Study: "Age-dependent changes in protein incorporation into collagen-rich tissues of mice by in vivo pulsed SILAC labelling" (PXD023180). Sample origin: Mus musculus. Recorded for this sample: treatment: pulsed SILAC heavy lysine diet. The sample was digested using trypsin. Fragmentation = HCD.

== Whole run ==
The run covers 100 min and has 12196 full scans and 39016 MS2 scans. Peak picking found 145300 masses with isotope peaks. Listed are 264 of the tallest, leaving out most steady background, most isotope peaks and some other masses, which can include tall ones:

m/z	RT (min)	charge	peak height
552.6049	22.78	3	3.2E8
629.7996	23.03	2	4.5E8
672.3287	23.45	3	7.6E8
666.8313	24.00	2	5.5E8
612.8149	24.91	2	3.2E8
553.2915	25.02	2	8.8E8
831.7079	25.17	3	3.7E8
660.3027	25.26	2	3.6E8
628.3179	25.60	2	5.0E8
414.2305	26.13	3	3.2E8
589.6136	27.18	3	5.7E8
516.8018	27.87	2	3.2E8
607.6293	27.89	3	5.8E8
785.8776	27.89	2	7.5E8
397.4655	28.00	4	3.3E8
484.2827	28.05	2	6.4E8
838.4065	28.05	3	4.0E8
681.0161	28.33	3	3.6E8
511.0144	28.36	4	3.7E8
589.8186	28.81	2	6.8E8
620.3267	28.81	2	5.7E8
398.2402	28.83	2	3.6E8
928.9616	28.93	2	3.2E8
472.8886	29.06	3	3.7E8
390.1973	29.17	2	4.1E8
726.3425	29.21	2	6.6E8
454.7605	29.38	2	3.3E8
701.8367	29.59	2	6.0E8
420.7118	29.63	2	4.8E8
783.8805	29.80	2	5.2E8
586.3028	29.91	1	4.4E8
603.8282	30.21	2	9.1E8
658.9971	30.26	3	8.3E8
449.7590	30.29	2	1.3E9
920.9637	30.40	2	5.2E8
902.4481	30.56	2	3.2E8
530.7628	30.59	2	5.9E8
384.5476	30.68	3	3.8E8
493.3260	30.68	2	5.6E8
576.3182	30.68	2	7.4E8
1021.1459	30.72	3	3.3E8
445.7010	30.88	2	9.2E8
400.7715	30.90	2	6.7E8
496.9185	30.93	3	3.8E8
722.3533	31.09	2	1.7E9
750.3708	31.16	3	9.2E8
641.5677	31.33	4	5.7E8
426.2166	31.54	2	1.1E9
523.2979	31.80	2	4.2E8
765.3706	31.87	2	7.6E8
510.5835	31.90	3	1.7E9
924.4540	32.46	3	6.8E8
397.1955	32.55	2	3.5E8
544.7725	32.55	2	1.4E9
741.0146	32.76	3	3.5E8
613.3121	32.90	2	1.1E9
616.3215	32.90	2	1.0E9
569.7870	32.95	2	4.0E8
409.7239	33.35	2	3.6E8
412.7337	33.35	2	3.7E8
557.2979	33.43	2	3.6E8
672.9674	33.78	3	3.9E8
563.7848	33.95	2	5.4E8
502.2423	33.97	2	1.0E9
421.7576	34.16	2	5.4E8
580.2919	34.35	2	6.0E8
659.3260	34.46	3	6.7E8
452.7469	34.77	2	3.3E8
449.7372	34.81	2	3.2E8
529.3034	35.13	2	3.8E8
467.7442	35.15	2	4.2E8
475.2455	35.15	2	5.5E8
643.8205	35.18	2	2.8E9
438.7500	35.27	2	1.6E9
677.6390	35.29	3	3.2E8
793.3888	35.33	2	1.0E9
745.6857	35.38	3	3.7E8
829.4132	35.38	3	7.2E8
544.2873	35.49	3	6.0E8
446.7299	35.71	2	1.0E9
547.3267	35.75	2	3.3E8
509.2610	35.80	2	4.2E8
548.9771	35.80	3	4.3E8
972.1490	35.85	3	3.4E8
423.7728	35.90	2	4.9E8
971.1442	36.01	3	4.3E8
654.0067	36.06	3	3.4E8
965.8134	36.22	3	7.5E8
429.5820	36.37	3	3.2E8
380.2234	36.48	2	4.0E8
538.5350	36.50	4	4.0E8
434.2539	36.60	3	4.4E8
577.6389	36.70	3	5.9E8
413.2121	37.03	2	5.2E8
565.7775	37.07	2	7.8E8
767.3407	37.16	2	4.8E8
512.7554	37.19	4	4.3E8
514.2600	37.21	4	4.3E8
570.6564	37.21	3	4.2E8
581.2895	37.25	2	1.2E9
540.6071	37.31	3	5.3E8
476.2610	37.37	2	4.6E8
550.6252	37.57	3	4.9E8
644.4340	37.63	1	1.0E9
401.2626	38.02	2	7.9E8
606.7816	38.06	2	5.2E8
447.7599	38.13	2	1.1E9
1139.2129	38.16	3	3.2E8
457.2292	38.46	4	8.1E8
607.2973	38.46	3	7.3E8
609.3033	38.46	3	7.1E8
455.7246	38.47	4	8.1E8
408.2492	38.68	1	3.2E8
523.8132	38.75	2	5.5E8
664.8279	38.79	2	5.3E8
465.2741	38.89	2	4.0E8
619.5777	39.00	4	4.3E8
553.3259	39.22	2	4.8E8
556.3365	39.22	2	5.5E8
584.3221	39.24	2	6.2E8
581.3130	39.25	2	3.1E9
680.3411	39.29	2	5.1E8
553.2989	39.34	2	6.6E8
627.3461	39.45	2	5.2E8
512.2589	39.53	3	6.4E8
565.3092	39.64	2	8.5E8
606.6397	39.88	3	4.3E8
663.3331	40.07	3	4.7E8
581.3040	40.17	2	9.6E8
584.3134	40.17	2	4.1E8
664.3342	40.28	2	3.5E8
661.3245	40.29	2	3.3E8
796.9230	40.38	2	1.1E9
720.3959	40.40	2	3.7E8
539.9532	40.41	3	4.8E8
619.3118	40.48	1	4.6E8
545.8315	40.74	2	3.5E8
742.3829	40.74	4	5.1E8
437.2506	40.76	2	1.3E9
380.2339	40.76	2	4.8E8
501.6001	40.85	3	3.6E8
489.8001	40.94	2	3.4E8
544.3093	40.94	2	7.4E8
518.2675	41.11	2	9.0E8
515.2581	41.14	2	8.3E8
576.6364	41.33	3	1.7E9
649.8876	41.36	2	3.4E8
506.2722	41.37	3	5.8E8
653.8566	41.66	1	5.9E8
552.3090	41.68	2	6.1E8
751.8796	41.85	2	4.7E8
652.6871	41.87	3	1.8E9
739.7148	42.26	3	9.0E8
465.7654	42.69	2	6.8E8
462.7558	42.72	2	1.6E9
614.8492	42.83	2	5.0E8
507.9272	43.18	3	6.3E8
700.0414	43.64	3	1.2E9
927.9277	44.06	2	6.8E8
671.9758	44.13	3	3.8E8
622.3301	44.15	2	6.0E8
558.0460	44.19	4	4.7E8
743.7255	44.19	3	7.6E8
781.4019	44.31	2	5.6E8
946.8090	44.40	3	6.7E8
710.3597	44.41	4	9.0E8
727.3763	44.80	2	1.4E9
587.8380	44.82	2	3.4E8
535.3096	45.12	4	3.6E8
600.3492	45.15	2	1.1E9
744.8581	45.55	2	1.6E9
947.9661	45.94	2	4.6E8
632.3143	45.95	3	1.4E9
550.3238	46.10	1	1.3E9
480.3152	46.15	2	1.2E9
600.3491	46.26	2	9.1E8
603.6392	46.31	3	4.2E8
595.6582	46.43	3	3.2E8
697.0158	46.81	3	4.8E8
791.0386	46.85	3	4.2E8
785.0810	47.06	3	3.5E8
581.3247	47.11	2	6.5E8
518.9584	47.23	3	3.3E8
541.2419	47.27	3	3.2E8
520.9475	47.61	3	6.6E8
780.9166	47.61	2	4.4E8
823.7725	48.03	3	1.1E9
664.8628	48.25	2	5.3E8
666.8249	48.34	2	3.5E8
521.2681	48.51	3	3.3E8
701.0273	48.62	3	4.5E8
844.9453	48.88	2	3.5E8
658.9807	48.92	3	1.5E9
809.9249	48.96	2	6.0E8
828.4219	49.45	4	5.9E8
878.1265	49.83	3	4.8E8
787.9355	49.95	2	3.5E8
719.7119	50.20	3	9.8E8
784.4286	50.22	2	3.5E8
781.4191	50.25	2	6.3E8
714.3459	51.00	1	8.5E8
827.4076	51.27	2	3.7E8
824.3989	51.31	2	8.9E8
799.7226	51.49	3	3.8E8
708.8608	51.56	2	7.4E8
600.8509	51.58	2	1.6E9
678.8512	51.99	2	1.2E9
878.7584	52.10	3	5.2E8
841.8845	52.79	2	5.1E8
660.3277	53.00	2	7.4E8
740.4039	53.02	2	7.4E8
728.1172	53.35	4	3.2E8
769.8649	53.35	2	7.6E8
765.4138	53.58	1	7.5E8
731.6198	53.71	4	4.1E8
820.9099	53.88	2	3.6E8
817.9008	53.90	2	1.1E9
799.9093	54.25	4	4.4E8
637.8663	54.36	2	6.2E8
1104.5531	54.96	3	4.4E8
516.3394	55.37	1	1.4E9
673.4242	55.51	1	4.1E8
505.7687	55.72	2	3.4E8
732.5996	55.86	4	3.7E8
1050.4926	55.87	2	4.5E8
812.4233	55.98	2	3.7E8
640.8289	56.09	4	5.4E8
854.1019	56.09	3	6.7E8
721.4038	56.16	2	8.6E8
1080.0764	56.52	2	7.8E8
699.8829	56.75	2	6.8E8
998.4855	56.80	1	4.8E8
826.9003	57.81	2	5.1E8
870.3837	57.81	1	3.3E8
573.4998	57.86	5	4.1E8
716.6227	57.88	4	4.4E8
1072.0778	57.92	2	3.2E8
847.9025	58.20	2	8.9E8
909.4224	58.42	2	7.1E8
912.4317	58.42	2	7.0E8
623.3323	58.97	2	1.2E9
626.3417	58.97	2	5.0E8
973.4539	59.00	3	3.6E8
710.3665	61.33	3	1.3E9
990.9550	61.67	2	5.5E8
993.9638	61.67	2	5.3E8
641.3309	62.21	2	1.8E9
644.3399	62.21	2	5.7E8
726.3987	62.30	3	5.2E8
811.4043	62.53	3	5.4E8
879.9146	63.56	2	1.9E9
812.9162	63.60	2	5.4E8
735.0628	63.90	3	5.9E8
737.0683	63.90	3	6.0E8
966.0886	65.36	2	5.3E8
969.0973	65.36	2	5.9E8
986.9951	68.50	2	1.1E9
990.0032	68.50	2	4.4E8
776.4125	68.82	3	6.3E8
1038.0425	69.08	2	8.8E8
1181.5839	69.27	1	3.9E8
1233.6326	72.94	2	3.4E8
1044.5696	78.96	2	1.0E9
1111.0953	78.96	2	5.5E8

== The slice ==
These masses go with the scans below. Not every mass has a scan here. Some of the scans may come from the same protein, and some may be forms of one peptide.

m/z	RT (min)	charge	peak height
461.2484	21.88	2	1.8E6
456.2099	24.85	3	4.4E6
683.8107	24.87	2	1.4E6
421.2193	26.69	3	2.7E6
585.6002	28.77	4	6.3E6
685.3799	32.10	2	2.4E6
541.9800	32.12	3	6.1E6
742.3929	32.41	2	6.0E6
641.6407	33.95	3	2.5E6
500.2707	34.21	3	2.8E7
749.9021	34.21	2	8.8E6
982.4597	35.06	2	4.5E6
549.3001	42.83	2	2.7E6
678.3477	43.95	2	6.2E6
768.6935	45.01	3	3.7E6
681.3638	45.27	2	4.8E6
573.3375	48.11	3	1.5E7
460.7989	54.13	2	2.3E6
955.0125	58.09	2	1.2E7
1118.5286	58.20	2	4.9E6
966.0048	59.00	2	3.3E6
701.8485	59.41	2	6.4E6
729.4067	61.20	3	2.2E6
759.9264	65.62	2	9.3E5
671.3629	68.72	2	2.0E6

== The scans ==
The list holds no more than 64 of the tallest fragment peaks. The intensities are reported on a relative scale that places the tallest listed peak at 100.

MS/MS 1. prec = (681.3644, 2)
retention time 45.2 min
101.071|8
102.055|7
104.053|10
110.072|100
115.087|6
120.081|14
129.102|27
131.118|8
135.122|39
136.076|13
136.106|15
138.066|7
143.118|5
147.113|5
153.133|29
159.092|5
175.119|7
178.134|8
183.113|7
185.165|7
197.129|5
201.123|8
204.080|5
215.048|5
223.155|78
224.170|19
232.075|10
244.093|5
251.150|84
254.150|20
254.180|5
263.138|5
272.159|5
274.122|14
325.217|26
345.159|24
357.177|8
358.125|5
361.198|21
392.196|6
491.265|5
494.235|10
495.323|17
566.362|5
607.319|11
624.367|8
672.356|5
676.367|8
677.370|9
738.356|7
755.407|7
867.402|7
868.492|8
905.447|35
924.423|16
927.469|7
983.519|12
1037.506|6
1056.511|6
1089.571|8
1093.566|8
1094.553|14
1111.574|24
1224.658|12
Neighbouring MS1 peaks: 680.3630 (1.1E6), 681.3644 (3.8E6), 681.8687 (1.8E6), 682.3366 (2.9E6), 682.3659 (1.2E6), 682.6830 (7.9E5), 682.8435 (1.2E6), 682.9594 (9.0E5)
Hits:
  HLQDLMEGLTAK[Label:13C(6)]: 0.99
Ion assignments: 110.072 = H immonium, 251.150 = b2, 223.155 = a2, 135.122 = y1-18, 153.133 = y1, 325.217 = y3, 1111.574 = y10, 361.198 = b3-18, 254.150 = internal GLT-18, 224.170 = y2, 495.323 = y5, 924.423 = b8, 136.106 = y1-17, 1094.553 = y10-17, 1224.658 = y11, 983.519 = y9, 607.319 = b5, 494.235 = b4, 104.053 = M immonium, 868.492 = y8, 624.367 = y6, 101.071 = Q immonium, 1093.566 = y10-18, 357.177 = internal LQD, 738.356 = b6, 755.407 = y7, 867.402 = b7, 102.055 = E immonium, 1037.506 = b9, 672.356 = precursor-18(2+), 272.159 = internal GLT, 244.093 = internal QD

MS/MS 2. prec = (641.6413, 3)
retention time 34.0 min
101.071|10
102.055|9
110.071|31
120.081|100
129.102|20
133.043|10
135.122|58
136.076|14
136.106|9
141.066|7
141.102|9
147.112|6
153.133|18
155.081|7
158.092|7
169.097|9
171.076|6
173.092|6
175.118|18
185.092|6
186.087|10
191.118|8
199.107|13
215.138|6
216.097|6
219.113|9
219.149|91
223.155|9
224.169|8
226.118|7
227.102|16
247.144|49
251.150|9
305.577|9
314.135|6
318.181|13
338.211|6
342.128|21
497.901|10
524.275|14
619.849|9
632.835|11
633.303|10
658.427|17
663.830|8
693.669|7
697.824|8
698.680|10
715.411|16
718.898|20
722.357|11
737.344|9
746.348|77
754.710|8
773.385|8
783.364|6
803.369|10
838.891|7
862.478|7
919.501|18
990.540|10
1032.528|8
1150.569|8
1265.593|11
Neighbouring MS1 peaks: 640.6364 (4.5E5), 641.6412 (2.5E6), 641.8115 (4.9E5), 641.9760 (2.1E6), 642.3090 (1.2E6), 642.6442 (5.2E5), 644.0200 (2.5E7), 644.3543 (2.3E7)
Hits:
  VFANPEDC[Carbamidomethyl]AGFGK[Label:13C(6)]GENAK[Label:13C(6)]: 0.99
Ion assignments: 120.081 = F immonium, 219.149 = a2, 746.348 = y14(2+), 135.122 = y1-18, 247.144 = b2, 342.128 = internal PED, 919.501 = y9, 153.133 = y1, 227.102 = internal PE, 715.411 = y7, 524.275 = y5, 199.107 = internal PE-28, 318.181 = b3, 1265.593 = y12, 133.043 = C(cam) immonium, 186.087 = internal AN, 633.303 = y12(2+), 803.369 = y15(2+), 990.540 = y10, 102.055 = E immonium, 737.344 = y14-18(2+), 136.106 = y1-17, 219.113 = internal FA, 1150.569 = y11, 224.169 = y2, 697.824 = y13(2+), 191.118 = internal FA-28, 862.478 = y8, 838.891 = y16(2+), 158.092 = internal AN-28, 338.211 = y3

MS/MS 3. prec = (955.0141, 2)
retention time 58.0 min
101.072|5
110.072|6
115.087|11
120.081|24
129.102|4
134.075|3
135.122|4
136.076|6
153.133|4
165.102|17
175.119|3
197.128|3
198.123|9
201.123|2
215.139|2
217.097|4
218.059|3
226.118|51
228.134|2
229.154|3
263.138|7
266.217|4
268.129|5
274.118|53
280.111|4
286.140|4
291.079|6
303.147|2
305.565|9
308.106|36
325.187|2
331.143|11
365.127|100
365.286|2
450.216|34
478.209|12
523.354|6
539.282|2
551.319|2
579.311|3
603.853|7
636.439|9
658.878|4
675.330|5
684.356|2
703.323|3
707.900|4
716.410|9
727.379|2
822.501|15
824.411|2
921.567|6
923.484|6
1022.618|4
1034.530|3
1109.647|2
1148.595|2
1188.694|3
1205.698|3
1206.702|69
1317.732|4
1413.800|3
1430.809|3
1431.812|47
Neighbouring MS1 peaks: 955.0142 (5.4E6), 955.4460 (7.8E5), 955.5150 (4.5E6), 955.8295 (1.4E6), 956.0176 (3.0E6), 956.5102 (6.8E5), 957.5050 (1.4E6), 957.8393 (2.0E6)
Hits:
  FC[Carbamidomethyl]GLPQPSTVGELGTVLK[Label:13C(6)]: 0.99
Ion assignments: 365.127 = b3, 1206.702 = y12, 226.118 = internal PQ, 1431.812 = y14, 308.106 = b2, 450.216 = a4, 120.081 = F immonium, 822.501 = y8, 478.209 = b4, 331.143 = internal C[Carbamidomethyl]GL, 198.123 = internal PQ-28, 636.439 = y6, 716.410 = y14(2+), 603.853 = y12(2+), 523.354 = y5, 921.567 = y9, 675.330 = a6, 268.129 = internal PST-18, 101.072 = Q immonium, 266.217 = y2, 1022.618 = y10, 658.878 = y13-18(2+), 135.122 = y1-18, 153.133 = y1, 280.111 = a2, 286.140 = internal PST, 707.900 = y14-17(2+), 1317.732 = y13-17, 703.323 = b6, 1188.694 = y12-18, 1413.800 = y14-18, 218.059 = internal C[Carbamidomethyl]G, 1109.647 = y11, 201.123 = internal TV, 365.286 = y3

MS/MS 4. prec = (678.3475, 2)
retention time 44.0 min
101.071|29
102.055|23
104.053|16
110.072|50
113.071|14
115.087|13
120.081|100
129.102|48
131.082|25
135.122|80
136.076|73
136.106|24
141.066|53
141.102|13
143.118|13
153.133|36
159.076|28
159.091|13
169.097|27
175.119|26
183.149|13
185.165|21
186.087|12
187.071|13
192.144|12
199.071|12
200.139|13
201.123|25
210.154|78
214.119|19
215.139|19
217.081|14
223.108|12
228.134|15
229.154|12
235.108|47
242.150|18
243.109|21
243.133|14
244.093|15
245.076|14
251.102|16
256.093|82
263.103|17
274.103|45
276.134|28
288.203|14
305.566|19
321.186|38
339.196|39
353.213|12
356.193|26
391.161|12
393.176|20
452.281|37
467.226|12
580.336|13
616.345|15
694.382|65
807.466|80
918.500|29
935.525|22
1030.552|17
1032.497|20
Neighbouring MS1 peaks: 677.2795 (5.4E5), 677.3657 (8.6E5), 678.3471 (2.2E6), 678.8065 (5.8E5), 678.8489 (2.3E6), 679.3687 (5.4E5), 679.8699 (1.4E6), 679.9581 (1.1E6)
Hits:
  GTDFQLNQLEGK[Label:13C(6)]: 0.99
Ion assignments: 120.081 = F immonium, 256.093 = b3-18, 135.122 = y1-18, 807.466 = y7, 210.154 = y2, 694.382 = y6, 141.066 = b2-18, 235.108 = internal DF-28, 274.103 = b3, 339.196 = y3, 321.186 = y3-18, 452.281 = y4, 153.133 = y1, 101.071 = Q immonium, 918.500 = y8-17, 159.076 = b2, 276.134 = internal FQ, 356.193 = internal QLN, 131.082 = a2, 136.106 = y1-17, 102.055 = E immonium, 935.525 = y8, 243.109 = internal NQ, 215.139 = internal LE-28, 242.150 = internal QL, 263.103 = internal DF, 228.134 = internal LN, 243.133 = internal LE, 217.081 = internal TD, 187.071 = internal EG, 580.336 = y5, 200.139 = internal LN-28, 192.144 = y2-18, 199.071 = internal TD-18, 391.161 = internal DFQ

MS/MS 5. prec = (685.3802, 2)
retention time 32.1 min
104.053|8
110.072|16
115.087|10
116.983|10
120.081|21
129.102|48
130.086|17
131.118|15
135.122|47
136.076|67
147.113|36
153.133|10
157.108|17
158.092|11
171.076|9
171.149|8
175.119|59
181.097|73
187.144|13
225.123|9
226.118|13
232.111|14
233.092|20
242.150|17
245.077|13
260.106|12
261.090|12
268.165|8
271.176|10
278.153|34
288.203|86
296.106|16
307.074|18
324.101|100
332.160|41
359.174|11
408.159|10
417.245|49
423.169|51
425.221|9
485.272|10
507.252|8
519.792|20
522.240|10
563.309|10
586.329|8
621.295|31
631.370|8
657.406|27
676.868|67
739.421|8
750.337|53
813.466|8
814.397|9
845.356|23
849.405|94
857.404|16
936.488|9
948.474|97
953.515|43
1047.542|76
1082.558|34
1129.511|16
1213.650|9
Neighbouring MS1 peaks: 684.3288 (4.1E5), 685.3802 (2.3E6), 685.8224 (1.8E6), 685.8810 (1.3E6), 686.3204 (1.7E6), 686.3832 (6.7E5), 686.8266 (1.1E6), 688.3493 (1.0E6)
Hits:
  RQNQIVVDEIR: 0.99
Ion assignments: 288.203 = y2, 676.868 = precursor-17(2+), 175.119 = y1, 417.245 = y3, 953.515 = b8, 1082.558 = b9, 157.108 = y1-18, 158.092 = y1-17, 271.176 = y2-17, 1213.650 = y10, 936.488 = b8-17, 739.421 = b6

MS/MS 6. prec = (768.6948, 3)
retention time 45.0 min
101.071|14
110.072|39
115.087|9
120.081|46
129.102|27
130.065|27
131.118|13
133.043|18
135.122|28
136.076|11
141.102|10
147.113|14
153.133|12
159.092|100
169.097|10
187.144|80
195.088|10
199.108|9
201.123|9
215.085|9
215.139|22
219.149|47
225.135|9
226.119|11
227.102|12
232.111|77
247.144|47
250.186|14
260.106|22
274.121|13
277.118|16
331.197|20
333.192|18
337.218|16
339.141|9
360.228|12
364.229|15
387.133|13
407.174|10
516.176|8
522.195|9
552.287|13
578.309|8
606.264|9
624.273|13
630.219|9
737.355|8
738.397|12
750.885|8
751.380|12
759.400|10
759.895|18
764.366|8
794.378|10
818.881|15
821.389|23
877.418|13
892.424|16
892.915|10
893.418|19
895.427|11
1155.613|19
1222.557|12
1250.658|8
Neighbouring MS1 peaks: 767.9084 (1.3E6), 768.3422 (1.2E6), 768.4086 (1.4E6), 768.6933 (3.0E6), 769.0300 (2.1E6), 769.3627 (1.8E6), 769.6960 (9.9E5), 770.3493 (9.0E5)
Hits:
  FVLC[Carbamidomethyl]PEC[Carbamidomethyl]ENPETDLHVNPK[Label:13C(6)]: 0.90
Ion assignments: 247.144 = b2, 219.149 = a2, 120.081 = F immonium, 110.072 = H immonium, 135.122 = y1-18, 893.418 = y15(2+) 13C, 1155.613 = y10, 133.043 = C(cam) immonium, 364.229 = y3, 250.186 = y2, 387.133 = internal C[Carbamidomethyl]PE, 360.228 = b3, 153.133 = y1, 892.915 = y15(2+), 630.219 = internal PEC[Carbamidomethyl]EN, 516.176 = internal PEC[Carbamidomethyl]E, 578.309 = y10(2+)

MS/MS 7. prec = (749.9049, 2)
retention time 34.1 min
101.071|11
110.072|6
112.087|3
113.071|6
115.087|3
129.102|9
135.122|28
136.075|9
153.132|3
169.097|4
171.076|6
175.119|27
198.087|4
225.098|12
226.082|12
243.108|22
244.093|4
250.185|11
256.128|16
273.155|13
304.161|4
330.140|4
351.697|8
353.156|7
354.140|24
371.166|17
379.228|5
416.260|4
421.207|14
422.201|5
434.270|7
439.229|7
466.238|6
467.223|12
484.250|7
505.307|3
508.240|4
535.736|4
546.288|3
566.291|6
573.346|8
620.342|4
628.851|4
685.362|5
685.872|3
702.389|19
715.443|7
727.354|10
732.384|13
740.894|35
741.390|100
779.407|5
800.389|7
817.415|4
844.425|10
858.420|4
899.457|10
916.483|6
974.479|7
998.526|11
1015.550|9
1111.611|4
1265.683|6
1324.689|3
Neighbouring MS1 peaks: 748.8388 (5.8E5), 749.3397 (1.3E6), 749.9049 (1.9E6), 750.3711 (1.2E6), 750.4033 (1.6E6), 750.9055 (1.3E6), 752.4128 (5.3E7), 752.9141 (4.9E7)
Hits:
  QNQIVVDEIRER: 0.99
Ion assignments: 741.390 = precursor-17(2+), 740.894 = precursor-18(2+), 175.119 = y1, 354.140 = b3-17, 243.108 = b2, 702.389 = y5, 371.166 = b3, 467.223 = b4-17, 226.082 = b2-17, 225.098 = b2-18, 101.071 = a1, 998.526 = y8-17, 899.457 = y7-17, 1015.550 = y8, 573.346 = y4, 353.156 = b3-18, 800.389 = y6-17, 484.250 = b4, 916.483 = y7, 466.238 = b4-18, 566.291 = b5-17, 685.362 = y5-17, 779.407 = b7-18, 304.161 = y2, 1111.611 = y9-17, 628.851 = y10(2+), 620.342 = y10-17(2+), 817.415 = y6, 685.872 = y11(2+), 112.087 = R-17 immonium, 1324.689 = b11

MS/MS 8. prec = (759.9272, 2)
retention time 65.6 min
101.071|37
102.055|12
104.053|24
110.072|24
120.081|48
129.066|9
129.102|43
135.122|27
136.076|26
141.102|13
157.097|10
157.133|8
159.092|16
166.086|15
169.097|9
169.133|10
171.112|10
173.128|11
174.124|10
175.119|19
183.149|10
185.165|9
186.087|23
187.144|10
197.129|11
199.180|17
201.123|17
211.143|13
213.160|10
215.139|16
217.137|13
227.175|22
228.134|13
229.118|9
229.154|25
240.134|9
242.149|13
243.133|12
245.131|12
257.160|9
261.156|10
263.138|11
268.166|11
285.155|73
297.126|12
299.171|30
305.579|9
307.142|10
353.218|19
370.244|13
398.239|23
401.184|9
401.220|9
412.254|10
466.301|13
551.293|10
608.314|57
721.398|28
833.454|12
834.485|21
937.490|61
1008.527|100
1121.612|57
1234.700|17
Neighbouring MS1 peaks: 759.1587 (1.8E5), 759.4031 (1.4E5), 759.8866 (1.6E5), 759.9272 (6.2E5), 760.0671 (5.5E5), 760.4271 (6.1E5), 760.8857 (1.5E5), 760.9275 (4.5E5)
Hits:
  VGQLLACLIGTQFR: 0.99
Ion assignments: 1008.527 = y9, 285.155 = b3, 937.490 = y8, 1121.612 = y10, 608.314 = y5, 120.081 = F immonium, 129.102 = a2, 101.071 = Q immonium, 299.171 = internal GQL, 721.398 = y6, 186.087 = internal GQ, 398.239 = b4, 227.175 = internal LL, 834.485 = y7, 175.119 = y1, 199.180 = internal LL-28, 1234.700 = y11, 370.244 = a4, 242.149 = internal QL, 551.293 = y4, 412.254 = internal GQLL, 157.097 = b2, 171.112 = internal IG, 257.160 = a3, 401.220 = internal LLAC

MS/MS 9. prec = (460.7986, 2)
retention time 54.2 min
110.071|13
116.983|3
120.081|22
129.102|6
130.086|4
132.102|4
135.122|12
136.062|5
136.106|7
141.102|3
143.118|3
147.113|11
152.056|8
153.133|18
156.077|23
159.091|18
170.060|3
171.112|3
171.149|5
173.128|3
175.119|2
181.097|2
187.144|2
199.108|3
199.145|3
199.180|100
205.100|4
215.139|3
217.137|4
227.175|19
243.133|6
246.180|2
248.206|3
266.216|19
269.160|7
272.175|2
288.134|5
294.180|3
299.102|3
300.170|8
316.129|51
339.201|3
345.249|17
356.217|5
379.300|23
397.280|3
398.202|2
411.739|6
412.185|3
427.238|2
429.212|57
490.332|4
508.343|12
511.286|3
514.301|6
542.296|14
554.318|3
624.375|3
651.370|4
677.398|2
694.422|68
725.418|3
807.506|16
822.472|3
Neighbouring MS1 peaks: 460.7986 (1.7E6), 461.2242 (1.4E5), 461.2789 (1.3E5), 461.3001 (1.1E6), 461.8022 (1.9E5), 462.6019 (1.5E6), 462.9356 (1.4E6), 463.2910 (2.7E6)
Hits:
  LIWEILK[Label:13C(6)]: 0.85
  IIWELIK[Label:13C(6)]: 0.10
These differ only by I and L, which have the same mass.
Ion assignments (top candidate): 199.180 = a2, 694.422 = y5, 429.212 = internal IWE, 316.129 = internal WE, 379.300 = y3, 227.175 = b2, 266.216 = y2, 153.133 = y1, 159.091 = W immonium, 807.506 = y6, 542.296 = b4, 508.343 = y4, 135.122 = y1-18, 300.170 = internal IW, 136.106 = y1-17, 514.301 = a4, 243.133 = internal EI, 356.217 = internal EIL, 288.134 = internal WE-28, 490.332 = y4-18, 215.139 = internal EI-28, 248.206 = y2-18, 339.201 = y5-17(2+), 272.175 = internal IW-28, 677.398 = y5-17

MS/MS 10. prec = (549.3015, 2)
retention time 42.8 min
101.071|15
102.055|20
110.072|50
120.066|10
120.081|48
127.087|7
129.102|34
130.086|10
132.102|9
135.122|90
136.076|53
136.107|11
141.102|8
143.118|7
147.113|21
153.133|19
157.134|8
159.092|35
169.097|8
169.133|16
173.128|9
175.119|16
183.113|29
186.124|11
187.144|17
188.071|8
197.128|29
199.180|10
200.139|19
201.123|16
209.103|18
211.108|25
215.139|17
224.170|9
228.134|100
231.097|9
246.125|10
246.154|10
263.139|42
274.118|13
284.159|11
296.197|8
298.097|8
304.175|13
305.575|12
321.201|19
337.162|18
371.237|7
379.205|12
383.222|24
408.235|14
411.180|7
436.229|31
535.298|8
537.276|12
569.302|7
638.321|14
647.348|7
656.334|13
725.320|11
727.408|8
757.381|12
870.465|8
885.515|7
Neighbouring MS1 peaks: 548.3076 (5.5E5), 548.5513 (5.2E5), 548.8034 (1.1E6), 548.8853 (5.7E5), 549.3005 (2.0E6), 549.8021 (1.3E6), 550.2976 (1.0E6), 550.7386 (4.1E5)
Hits:
  LNLTSWK[Label:13C(6)]ET: 0.99
Ion assignments: 228.134 = b2, 159.092 = W immonium, 211.108 = b2-17, 383.222 = y3, 102.055 = y1-18, 200.139 = a2, 638.321 = y5-18, 408.235 = internal SWK[Label:13C(6)], 656.334 = y5, 757.381 = y6, 537.276 = internal SWK[Label:13C(6)]E, 120.066 = y1, 231.097 = y2-18, 870.465 = y7, 569.302 = y4

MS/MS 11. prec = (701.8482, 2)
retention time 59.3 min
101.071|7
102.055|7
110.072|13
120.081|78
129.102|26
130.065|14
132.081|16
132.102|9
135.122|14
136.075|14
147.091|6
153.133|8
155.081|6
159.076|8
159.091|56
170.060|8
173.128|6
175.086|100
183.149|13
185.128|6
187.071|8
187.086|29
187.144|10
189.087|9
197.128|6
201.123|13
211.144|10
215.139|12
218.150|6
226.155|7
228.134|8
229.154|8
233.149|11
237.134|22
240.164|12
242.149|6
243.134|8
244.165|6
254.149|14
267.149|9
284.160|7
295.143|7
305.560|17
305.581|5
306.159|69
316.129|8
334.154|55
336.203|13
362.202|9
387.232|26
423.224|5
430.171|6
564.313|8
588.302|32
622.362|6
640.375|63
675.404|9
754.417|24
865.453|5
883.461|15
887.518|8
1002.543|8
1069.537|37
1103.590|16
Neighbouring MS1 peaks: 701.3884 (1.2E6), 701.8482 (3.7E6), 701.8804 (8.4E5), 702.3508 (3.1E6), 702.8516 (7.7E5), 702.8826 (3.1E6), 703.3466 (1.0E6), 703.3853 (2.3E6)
Hits:
  FWWENPGVFSK[Label:13C(6)]: 0.99
Ion assignments: 120.081 = F immonium, 306.159 = a2, 640.375 = y6, 159.091 = W immonium, 334.154 = b2, 1069.537 = y9, 387.232 = y3, 754.417 = y7, 883.461 = y8, 135.122 = y1-18, 254.149 = internal PGV, 240.164 = y2, 153.133 = y1, 316.129 = internal WE, 102.055 = E immonium, 155.081 = internal PG, 430.171 = internal WEN, 622.362 = y6-18, 865.453 = y8-18

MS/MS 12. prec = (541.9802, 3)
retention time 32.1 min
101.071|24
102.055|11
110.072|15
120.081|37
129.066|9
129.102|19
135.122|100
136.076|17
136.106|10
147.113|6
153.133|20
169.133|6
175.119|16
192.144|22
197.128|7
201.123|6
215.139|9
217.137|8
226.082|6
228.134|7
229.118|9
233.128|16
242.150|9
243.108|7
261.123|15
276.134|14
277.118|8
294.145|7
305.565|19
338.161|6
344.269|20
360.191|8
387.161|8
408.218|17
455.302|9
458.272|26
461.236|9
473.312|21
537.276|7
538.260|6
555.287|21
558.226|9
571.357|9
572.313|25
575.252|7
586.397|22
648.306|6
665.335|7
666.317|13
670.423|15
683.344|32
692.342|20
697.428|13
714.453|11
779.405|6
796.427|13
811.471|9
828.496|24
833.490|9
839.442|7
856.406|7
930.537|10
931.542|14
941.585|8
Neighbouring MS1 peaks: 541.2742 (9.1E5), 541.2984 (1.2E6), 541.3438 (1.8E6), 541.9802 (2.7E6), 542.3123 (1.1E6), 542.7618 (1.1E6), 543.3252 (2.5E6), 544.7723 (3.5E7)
Hits:
  K[Label:13C(6)]GTDFQLNQLEGK[Label:13C(6)]K[Label:13C(6)]: 0.99
Ion assignments: 135.122 = y1-18, 120.081 = F immonium, 683.344 = b6, 828.496 = y7, 101.071 = Q immonium, 586.397 = y5, 192.144 = b2, 555.287 = b5, 473.312 = y4, 153.133 = y1, 344.269 = y3, 408.218 = b4, 175.119 = b2-17, 666.317 = b6-17, 796.427 = b7, 697.428 = y6-17, 714.453 = y6, 102.055 = E immonium, 136.106 = y1-17, 811.471 = y7-17, 455.302 = y4-18, 941.585 = y8, 665.335 = b6-18, 537.276 = b5-18, 779.405 = b7-17, 538.260 = b5-17

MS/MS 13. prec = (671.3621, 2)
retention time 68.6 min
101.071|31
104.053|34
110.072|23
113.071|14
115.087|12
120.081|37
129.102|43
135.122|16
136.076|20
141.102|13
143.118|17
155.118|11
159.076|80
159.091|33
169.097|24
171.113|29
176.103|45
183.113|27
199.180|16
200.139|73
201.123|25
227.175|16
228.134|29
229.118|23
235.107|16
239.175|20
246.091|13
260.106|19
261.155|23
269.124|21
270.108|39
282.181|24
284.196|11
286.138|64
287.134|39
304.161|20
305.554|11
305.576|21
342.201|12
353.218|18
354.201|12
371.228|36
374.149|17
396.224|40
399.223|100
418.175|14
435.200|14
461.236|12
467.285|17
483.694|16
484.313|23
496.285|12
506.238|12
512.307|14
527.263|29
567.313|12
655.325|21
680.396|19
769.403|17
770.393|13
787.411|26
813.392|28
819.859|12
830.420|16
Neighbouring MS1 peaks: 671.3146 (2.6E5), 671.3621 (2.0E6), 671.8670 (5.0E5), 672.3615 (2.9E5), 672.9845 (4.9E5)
Hits:
  IGLDLPALNMQR[Deamidated]: 0.90
Ion assignments: 399.223 = b4, 159.076 = y1-17, 286.138 = internal GLD, 176.103 = y1, 396.224 = internal PALN, 287.134 = y2-17, 371.228 = a4, 104.053 = M immonium, 101.071 = Q immonium, 171.113 = b2, 527.263 = internal PALNM, 813.392 = y7-17, 282.181 = internal LPA, 484.313 = a5, 655.325 = internal PALNMQ, 304.161 = y2, 680.396 = b7, 374.149 = internal NMQ, 143.118 = a2, 830.420 = y7, 512.307 = b5, 435.200 = y3, 418.175 = y3-17, 342.201 = internal LDL, 284.196 = b3

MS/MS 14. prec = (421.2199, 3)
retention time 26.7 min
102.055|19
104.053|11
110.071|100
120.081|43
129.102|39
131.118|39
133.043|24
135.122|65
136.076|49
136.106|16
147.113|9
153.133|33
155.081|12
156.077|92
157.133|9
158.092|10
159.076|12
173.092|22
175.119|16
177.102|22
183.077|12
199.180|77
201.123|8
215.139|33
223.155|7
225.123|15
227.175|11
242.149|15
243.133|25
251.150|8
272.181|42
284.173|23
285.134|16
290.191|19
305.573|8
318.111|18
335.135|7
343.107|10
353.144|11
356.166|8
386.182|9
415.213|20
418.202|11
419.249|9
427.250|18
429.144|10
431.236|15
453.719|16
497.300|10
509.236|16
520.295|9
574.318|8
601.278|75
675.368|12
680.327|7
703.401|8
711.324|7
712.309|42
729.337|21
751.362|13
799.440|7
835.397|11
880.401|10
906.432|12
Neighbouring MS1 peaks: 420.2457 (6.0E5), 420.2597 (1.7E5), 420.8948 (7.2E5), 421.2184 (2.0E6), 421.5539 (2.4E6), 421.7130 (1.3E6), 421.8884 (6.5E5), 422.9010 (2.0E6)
Hits:
  LLEAC[Carbamidomethyl]TFHK[Label:13C(6)]H: 0.99
Ion assignments: 110.071 = H immonium, 156.077 = y1, 199.180 = a2, 120.081 = F immonium, 272.181 = y2-18, 133.043 = C(cam) immonium, 415.213 = precursor-18(3+), 102.055 = E immonium, 290.191 = y2, 427.250 = b4, 509.236 = y8-18(2+), 453.719 = y7(2+), 675.368 = y5, 906.432 = y7, 418.202 = y6(2+), 227.175 = b2, 835.397 = b7, 520.295 = internal TFHK[Label:13C(6)], 419.249 = internal FHK[Label:13C(6)], 386.182 = internal TFH, 574.318 = y4

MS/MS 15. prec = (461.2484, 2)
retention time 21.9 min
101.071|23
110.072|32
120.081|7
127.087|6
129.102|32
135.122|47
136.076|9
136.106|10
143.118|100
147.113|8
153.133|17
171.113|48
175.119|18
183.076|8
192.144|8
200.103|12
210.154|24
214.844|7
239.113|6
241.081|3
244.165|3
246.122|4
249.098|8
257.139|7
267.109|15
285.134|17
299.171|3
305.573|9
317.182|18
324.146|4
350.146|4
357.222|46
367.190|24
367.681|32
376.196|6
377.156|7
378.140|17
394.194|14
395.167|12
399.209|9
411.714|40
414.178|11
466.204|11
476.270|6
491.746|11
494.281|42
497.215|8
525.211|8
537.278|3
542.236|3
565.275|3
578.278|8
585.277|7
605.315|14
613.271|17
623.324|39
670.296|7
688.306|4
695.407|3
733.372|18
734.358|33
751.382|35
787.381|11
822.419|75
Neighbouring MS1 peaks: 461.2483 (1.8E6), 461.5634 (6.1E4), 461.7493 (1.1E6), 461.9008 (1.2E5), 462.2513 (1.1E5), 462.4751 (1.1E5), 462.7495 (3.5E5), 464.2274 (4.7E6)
Hits:
  VAQEHFGK[Label:13C(6)]: 0.99
Ion assignments: 143.118 = a2, 822.419 = y7, 171.113 = b2, 135.122 = y1-18, 357.222 = y3, 494.281 = y4, 411.714 = y7(2+), 623.324 = y5, 751.382 = y6, 734.358 = y6-17, 110.072 = H immonium, 367.681 = y6-17(2+), 367.190 = y6-18(2+), 210.154 = y2, 101.071 = Q immonium, 733.372 = y6-18, 153.133 = y1, 285.134 = internal HF, 267.109 = internal EH, 605.315 = y5-18, 395.167 = internal QEH, 200.103 = internal AQ, 414.178 = internal EHF, 466.204 = internal AQEH, 136.106 = y1-17, 249.098 = internal EH-18, 192.144 = y2-18, 120.081 = F immonium, 377.156 = internal QEH-18, 257.139 = internal HF-28, 476.270 = y4-18, 376.196 = y6(2+), 239.113 = internal EH-28, 299.171 = b3, 542.236 = internal QEHF, 537.278 = a5, 565.275 = b5

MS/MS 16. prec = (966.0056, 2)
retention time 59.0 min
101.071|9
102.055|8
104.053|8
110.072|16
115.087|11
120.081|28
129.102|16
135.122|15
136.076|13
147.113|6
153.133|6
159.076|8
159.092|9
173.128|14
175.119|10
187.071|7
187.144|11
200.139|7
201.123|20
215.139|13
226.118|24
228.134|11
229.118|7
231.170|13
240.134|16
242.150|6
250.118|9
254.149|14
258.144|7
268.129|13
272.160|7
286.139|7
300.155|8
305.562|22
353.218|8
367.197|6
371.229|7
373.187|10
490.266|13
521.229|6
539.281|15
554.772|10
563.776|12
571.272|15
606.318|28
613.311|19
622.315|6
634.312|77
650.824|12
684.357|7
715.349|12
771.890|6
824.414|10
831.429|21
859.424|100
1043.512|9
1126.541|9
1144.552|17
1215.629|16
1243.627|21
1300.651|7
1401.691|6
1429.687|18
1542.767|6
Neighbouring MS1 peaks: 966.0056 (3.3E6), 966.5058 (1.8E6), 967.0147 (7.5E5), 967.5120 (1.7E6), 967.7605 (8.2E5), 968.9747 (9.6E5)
Hits:
  RFC[Carbamidomethyl]GLPQPSTVGELGTVL: 0.99
Ion assignments: 859.424 = b7, 634.312 = b5, 120.081 = F immonium, 606.318 = a5, 226.118 = internal PQ, 1243.627 = b11, 831.429 = a7, 201.123 = internal TV, 613.311 = b11-18(2+), 1429.687 = b13, 1144.552 = b10, 1215.629 = a11, 240.134 = internal TVG-18, 571.272 = internal PSTVGE, 173.128 = internal TV-28, 254.149 = internal LGT-18, 268.129 = internal PST-18, 231.170 = y2, 650.824 = b12(2+), 715.349 = b13(2+), 563.776 = b10-18(2+), 1043.512 = b9, 1126.541 = b10-18, 101.071 = Q immonium, 159.076 = internal GT, 300.155 = internal GEL, 102.055 = E immonium, 371.229 = y4-18, 272.160 = internal LGT, 187.071 = internal GE, 286.139 = internal PST, 258.144 = internal TVG, 1300.651 = b12, 1401.691 = a13, 1542.767 = b14, 771.890 = b14(2+), 622.315 = b11(2+), 521.229 = b4

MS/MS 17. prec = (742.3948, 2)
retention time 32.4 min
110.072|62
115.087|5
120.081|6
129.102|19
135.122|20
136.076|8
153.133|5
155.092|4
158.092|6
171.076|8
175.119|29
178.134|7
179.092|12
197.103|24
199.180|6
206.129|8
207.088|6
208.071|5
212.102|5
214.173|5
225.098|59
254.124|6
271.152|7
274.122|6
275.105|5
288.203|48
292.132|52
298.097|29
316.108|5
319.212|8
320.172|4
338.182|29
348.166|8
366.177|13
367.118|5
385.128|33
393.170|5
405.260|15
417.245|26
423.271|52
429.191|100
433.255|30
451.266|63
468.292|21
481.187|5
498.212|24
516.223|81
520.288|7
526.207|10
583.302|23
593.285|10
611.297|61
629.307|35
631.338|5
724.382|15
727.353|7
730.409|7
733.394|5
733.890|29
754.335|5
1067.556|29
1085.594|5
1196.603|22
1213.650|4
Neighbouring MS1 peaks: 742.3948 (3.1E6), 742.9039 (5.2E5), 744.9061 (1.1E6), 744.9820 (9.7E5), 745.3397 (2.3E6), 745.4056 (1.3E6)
Compared with scan 5, this peptide measures about 114.03 Da heavier. Recurring here: that scan's y1, y2, y3 and y10. Moved by the same mass: that scan's b8 to 1067.556 (b9 here), b9 to 1196.603 (b10 here).
Hits:
  NRQNQIVVDEIR: 0.90
Ion assignments: 288.203 = y2, 733.890 = precursor-17(2+), 1067.556 = b9, 175.119 = y1, 417.245 = y3, 1196.603 = b10, 730.409 = y6, 271.152 = b2, 254.124 = b2-17, 158.092 = y1-17, 631.338 = y5, 1085.594 = y9, 733.394 = precursor-18(2+), 1213.650 = y10

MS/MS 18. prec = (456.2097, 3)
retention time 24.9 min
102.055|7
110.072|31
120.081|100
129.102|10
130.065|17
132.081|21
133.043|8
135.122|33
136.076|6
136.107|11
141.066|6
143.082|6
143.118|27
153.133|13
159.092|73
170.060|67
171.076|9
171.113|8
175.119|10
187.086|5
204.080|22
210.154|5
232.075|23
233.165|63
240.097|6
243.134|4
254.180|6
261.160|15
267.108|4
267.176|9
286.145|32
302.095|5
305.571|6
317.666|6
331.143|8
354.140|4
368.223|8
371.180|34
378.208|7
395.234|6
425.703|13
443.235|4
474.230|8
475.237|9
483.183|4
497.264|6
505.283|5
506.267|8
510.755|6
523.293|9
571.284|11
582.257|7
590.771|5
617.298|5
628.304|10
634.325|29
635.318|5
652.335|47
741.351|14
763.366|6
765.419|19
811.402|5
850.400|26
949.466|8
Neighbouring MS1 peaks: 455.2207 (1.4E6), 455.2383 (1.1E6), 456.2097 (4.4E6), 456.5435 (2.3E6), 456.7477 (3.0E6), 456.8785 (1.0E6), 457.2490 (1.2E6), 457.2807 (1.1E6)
Hits:
  WC[Carbamidomethyl]AVSEHENTK[Label:13C(6)]: 0.99
Ion assignments: 159.092 = W immonium, 135.122 = y1-18, 110.072 = H immonium, 634.325 = y5, 850.400 = y7, 153.133 = y1, 425.703 = y7(2+), 136.107 = y1-17, 475.237 = y8(2+), 949.466 = y8, 331.143 = internal C[Carbamidomethyl]AV, 133.043 = C(cam) immonium, 368.223 = y3, 102.055 = E immonium, 582.257 = y10-17(2+), 497.264 = y4, 510.755 = y9(2+), 317.666 = y5(2+), 254.180 = y2, 763.366 = y6, 590.771 = y10(2+), 617.298 = y5-17, 483.183 = internal SEHE, 354.140 = internal SEH

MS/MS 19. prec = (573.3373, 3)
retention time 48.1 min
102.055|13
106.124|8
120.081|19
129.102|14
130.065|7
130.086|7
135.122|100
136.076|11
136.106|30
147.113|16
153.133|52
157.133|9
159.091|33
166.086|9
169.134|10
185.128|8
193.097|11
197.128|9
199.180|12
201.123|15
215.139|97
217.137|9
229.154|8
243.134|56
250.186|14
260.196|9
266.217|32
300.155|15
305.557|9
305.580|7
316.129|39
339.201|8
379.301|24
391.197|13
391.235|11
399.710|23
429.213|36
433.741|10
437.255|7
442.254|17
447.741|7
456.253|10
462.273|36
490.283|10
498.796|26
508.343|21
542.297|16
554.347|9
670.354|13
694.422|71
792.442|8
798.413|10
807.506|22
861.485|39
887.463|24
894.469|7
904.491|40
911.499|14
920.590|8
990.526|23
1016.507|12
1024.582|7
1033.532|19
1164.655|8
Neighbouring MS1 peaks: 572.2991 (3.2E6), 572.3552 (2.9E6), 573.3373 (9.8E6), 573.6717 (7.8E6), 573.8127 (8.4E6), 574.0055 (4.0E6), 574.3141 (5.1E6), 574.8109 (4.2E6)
Compared with scan 9, the neutral mass is about 797.41 Da heavier. The peaks in common include that scan's y1, y2, y3, y4, y5 and y6. Moved by the same mass: that scan's b2 to 1024.582 (b9 here).
Hits:
  K[Label:13C(6)]NNGK[Label:13C(6)]EDLIWEILK[Label:13C(6)]: 0.99
Ion assignments: 135.122 = y1-18, 694.422 = y5, 153.133 = y1, 429.213 = internal IWE, 159.091 = W immonium, 266.217 = y2, 136.106 = y1-17, 379.301 = y3, 399.710 = b7(2+), 807.506 = y6, 508.343 = y4, 542.297 = internal LIWE, 911.499 = b8, 670.354 = b11(2+), 102.055 = E immonium, 391.197 = b7-17(2+), 456.253 = b8(2+), 798.413 = b7, 554.347 = b5, 792.442 = y13(2+), 1164.655 = y9, 920.590 = y7, 339.201 = y5-17(2+), 894.469 = b8-17, 1024.582 = b9, 447.741 = b8-17(2+)

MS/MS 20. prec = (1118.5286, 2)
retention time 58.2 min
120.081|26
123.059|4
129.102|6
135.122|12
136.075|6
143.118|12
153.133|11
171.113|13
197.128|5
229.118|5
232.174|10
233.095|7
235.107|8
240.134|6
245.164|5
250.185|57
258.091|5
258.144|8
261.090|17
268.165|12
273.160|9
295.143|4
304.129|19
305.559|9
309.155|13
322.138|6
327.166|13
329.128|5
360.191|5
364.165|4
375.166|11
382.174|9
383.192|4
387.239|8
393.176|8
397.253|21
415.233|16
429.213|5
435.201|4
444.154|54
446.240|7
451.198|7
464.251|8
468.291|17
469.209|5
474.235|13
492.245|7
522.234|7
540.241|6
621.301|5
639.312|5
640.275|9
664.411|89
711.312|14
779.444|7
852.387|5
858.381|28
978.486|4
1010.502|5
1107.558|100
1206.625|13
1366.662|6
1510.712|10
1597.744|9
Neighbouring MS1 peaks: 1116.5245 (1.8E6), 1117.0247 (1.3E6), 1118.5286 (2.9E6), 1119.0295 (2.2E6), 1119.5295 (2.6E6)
Hits:
  AVSSFFSGSC[Carbamidomethyl]VPC[Carbamidomethyl]ADPVAFPK[Label:13C(6)]: 0.99
Ion assignments: 1107.558 = y10, 664.411 = y6, 250.185 = y2, 444.154 = internal PC[Carbamidomethyl]AD, 120.081 = F immonium, 397.253 = y3, 304.129 = internal SSF-18, 468.291 = y4, 415.233 = internal PVAF, 171.113 = b2, 327.166 = b4-18, 474.235 = b5-18, 1206.625 = y11, 135.122 = y1-18, 268.165 = internal PVA, 143.118 = a2, 153.133 = y1, 232.174 = y2-18, 1510.712 = y14, 1597.744 = y15, 640.275 = internal PC[Carbamidomethyl]ADPV, 382.174 = internal SFF, 464.251 = a5, 235.107 = internal SF, 258.144 = b3, 492.245 = b5, 779.444 = y7, 240.134 = b3-18, 322.138 = internal SSF, 1366.662 = y12, 469.209 = internal SSFF, 258.091 = internal PC[Carbamidomethyl], 197.128 = internal VP, 621.301 = b6-18, 639.312 = b6, 1010.502 = y9, 329.128 = internal PC[Carbamidomethyl]A, 852.387 = b9-18, 364.165 = internal SFF-18, 383.192 = internal ADPV, 295.143 = internal FF

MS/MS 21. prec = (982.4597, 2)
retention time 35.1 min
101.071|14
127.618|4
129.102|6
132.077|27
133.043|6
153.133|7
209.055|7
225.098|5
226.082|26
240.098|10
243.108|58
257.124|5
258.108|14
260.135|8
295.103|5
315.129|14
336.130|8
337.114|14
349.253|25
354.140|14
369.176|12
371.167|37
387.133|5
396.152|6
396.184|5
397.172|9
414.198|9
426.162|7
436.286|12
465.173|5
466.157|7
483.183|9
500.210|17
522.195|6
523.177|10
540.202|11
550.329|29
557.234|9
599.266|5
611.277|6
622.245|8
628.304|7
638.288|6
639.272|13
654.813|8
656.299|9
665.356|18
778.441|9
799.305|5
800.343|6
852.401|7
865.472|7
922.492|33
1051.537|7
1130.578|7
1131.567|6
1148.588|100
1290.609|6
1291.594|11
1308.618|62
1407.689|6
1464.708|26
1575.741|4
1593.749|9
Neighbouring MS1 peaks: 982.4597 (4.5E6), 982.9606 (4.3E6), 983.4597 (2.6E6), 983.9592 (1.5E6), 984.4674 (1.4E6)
Hits:
  NQQEGVC[Carbamidomethyl]PEGSIDNSPVK[Label:13C(6)]: 0.99
Ion assignments: 1148.588 = y11, 1308.618 = y12, 243.108 = b2, 371.167 = b3, 922.492 = y9, 550.329 = y5, 226.082 = b2-17, 1464.708 = y14, 349.253 = y3, 665.356 = y6, 500.210 = b4, 315.129 = internal QEG, 258.108 = internal QE, 354.140 = b3-17, 101.071 = Q immonium, 639.272 = b6-17, 436.286 = y4, 540.202 = b5-17, 1291.594 = y12-17, 240.098 = internal QE-18, 1593.749 = y15, 483.183 = b4-17, 557.234 = b5, 656.299 = b6, 778.441 = y7, 414.198 = internal QEGV, 654.813 = y12(2+), 628.304 = a6, 153.133 = y1, 865.472 = y8, 1051.537 = y10, 1130.578 = y11-18, 852.401 = y16-18(2+), 1407.689 = y13, 133.043 = C(cam) immonium, 1131.567 = y11-17, 1290.609 = y12-18, 638.288 = b6-18, 799.305 = b7-17, 599.266 = internal PEGSID, 257.124 = internal QQ, 387.133 = internal C[Carbamidomethyl]PE, 225.098 = b2-18, 1575.741 = y15-18

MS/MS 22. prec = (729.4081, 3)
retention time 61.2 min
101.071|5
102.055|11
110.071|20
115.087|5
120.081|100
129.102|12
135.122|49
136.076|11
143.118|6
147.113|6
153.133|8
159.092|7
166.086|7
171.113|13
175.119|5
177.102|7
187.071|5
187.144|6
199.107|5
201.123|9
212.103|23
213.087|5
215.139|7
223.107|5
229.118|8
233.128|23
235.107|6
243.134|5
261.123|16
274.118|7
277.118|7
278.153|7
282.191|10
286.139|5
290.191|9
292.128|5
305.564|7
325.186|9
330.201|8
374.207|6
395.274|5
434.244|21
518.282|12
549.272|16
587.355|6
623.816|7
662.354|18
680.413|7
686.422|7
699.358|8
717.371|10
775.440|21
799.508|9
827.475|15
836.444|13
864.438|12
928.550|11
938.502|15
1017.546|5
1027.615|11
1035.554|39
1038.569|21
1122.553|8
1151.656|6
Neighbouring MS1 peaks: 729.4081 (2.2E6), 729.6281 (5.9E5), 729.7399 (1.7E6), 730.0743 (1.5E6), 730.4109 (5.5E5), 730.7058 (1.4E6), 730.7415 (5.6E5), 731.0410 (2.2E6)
Hits:
  FK[Label:13C(6)]LGLDFPNLPYLIDGSHK[Label:13C(6)]: 0.99
Ion assignments: 120.081 = F immonium, 135.122 = y1-18, 1035.554 = y9, 212.103 = internal PN, 233.128 = internal PY-28, 1038.569 = b9, 434.244 = y4, 775.440 = y7, 110.071 = H immonium, 662.354 = y6, 261.123 = internal PY, 549.272 = y5, 938.502 = y8, 827.475 = b7, 171.113 = internal LG, 518.282 = y9(2+), 136.076 = Y immonium, 282.191 = b2, 290.191 = y2, 201.123 = internal LD-28, 325.186 = internal PNL, 229.118 = internal LD, 153.133 = y1, 680.413 = b6, 374.207 = internal LPY, 1151.656 = b10, 143.118 = internal LG-28, 286.139 = internal GLD, 1017.546 = b18(2+), 395.274 = b3

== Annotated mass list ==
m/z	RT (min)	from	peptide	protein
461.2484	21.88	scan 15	VAQEHFGK[Label:13C(6)]	Tf (or a close relative)
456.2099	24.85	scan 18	WC[Carbamidomethyl]AVSEHENTK[Label:13C(6)]	Tf
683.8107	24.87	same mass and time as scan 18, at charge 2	WC[Carbamidomethyl]AVSEHENTK[Label:13C(6)]	Tf
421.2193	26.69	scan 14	LLEAC[Carbamidomethyl]TFHK[Label:13C(6)]H	Tf
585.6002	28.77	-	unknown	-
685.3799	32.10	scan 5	RQNQIVVDEIR	Mpo
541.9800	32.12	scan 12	K[Label:13C(6)]GTDFQLNQLEGK[Label:13C(6)]K[Label:13C(6)]	Tf
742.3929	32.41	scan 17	NRQNQIVVDEIR	Mpo
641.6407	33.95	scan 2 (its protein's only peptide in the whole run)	VFANPEDC[Carbamidomethyl]AGFGK[Label:13C(6)]GENAK[Label:13C(6)]	Mgst1 (rests on one peptide)
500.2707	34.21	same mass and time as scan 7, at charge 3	QNQIVVDEIRER	Mpo
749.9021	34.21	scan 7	QNQIVVDEIRER	Mpo
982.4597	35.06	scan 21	NQQEGVC[Carbamidomethyl]PEGSIDNSPVK[Label:13C(6)]	Tf
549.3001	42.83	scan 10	LNLTSWK[Label:13C(6)]ET	Mpo
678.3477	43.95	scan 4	GTDFQLNQLEGK[Label:13C(6)]	Tf
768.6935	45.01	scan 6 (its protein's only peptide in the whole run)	FVLC[Carbamidomethyl]PEC[Carbamidomethyl]ENPETDLHVNPK[Label:13C(6)]	Eif5 (rests on one peptide)
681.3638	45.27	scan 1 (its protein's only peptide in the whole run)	HLQDLMEGLTAK[Label:13C(6)]	Top1 (or a close relative) (rests on one peptide)
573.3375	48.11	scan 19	K[Label:13C(6)]NNGK[Label:13C(6)]EDLIWEILK[Label:13C(6)]	Tf
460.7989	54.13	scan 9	LIWEILK[Label:13C(6)]	Tf (or a close relative)
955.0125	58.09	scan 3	FC[Carbamidomethyl]GLPQPSTVGELGTVLK[Label:13C(6)]	Mpo
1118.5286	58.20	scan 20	AVSSFFSGSC[Carbamidomethyl]VPC[Carbamidomethyl]ADPVAFPK[Label:13C(6)]	Tf
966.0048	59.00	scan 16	RFC[Carbamidomethyl]GLPQPSTVGELGTVL	Mpo
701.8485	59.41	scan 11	FWWENPGVFSK[Label:13C(6)]	Mpo
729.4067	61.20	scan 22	FK[Label:13C(6)]LGLDFPNLPYLIDGSHK[Label:13C(6)]	Gstm1 (or a close relative)
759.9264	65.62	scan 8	VGQLLACLIGTQFR	Mpo
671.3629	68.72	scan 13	IGLDLPALNMQR[Deamidated]	Mpo

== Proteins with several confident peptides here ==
- Scans 3, 5, 7, 8, 10, 11, 13, 16 and 17: 9 peptides of Myeloperoxidase (Mpo, P11247). These scans cover residues 532-545, 553-564, 578-596, 631-644, 652-662 and 710-718 of its 718 residues.
- Scans 4, 9, 12, 14, 15, 18, 19, 20 and 21: 9 peptides of Serotransferrin (Tf, Q921I1). These scans cover residues 27-37, 122-135, 168-188, 274-295, 344-361 and 688-697 of its 697 residues. 2 of the peptides could also come from a close relative.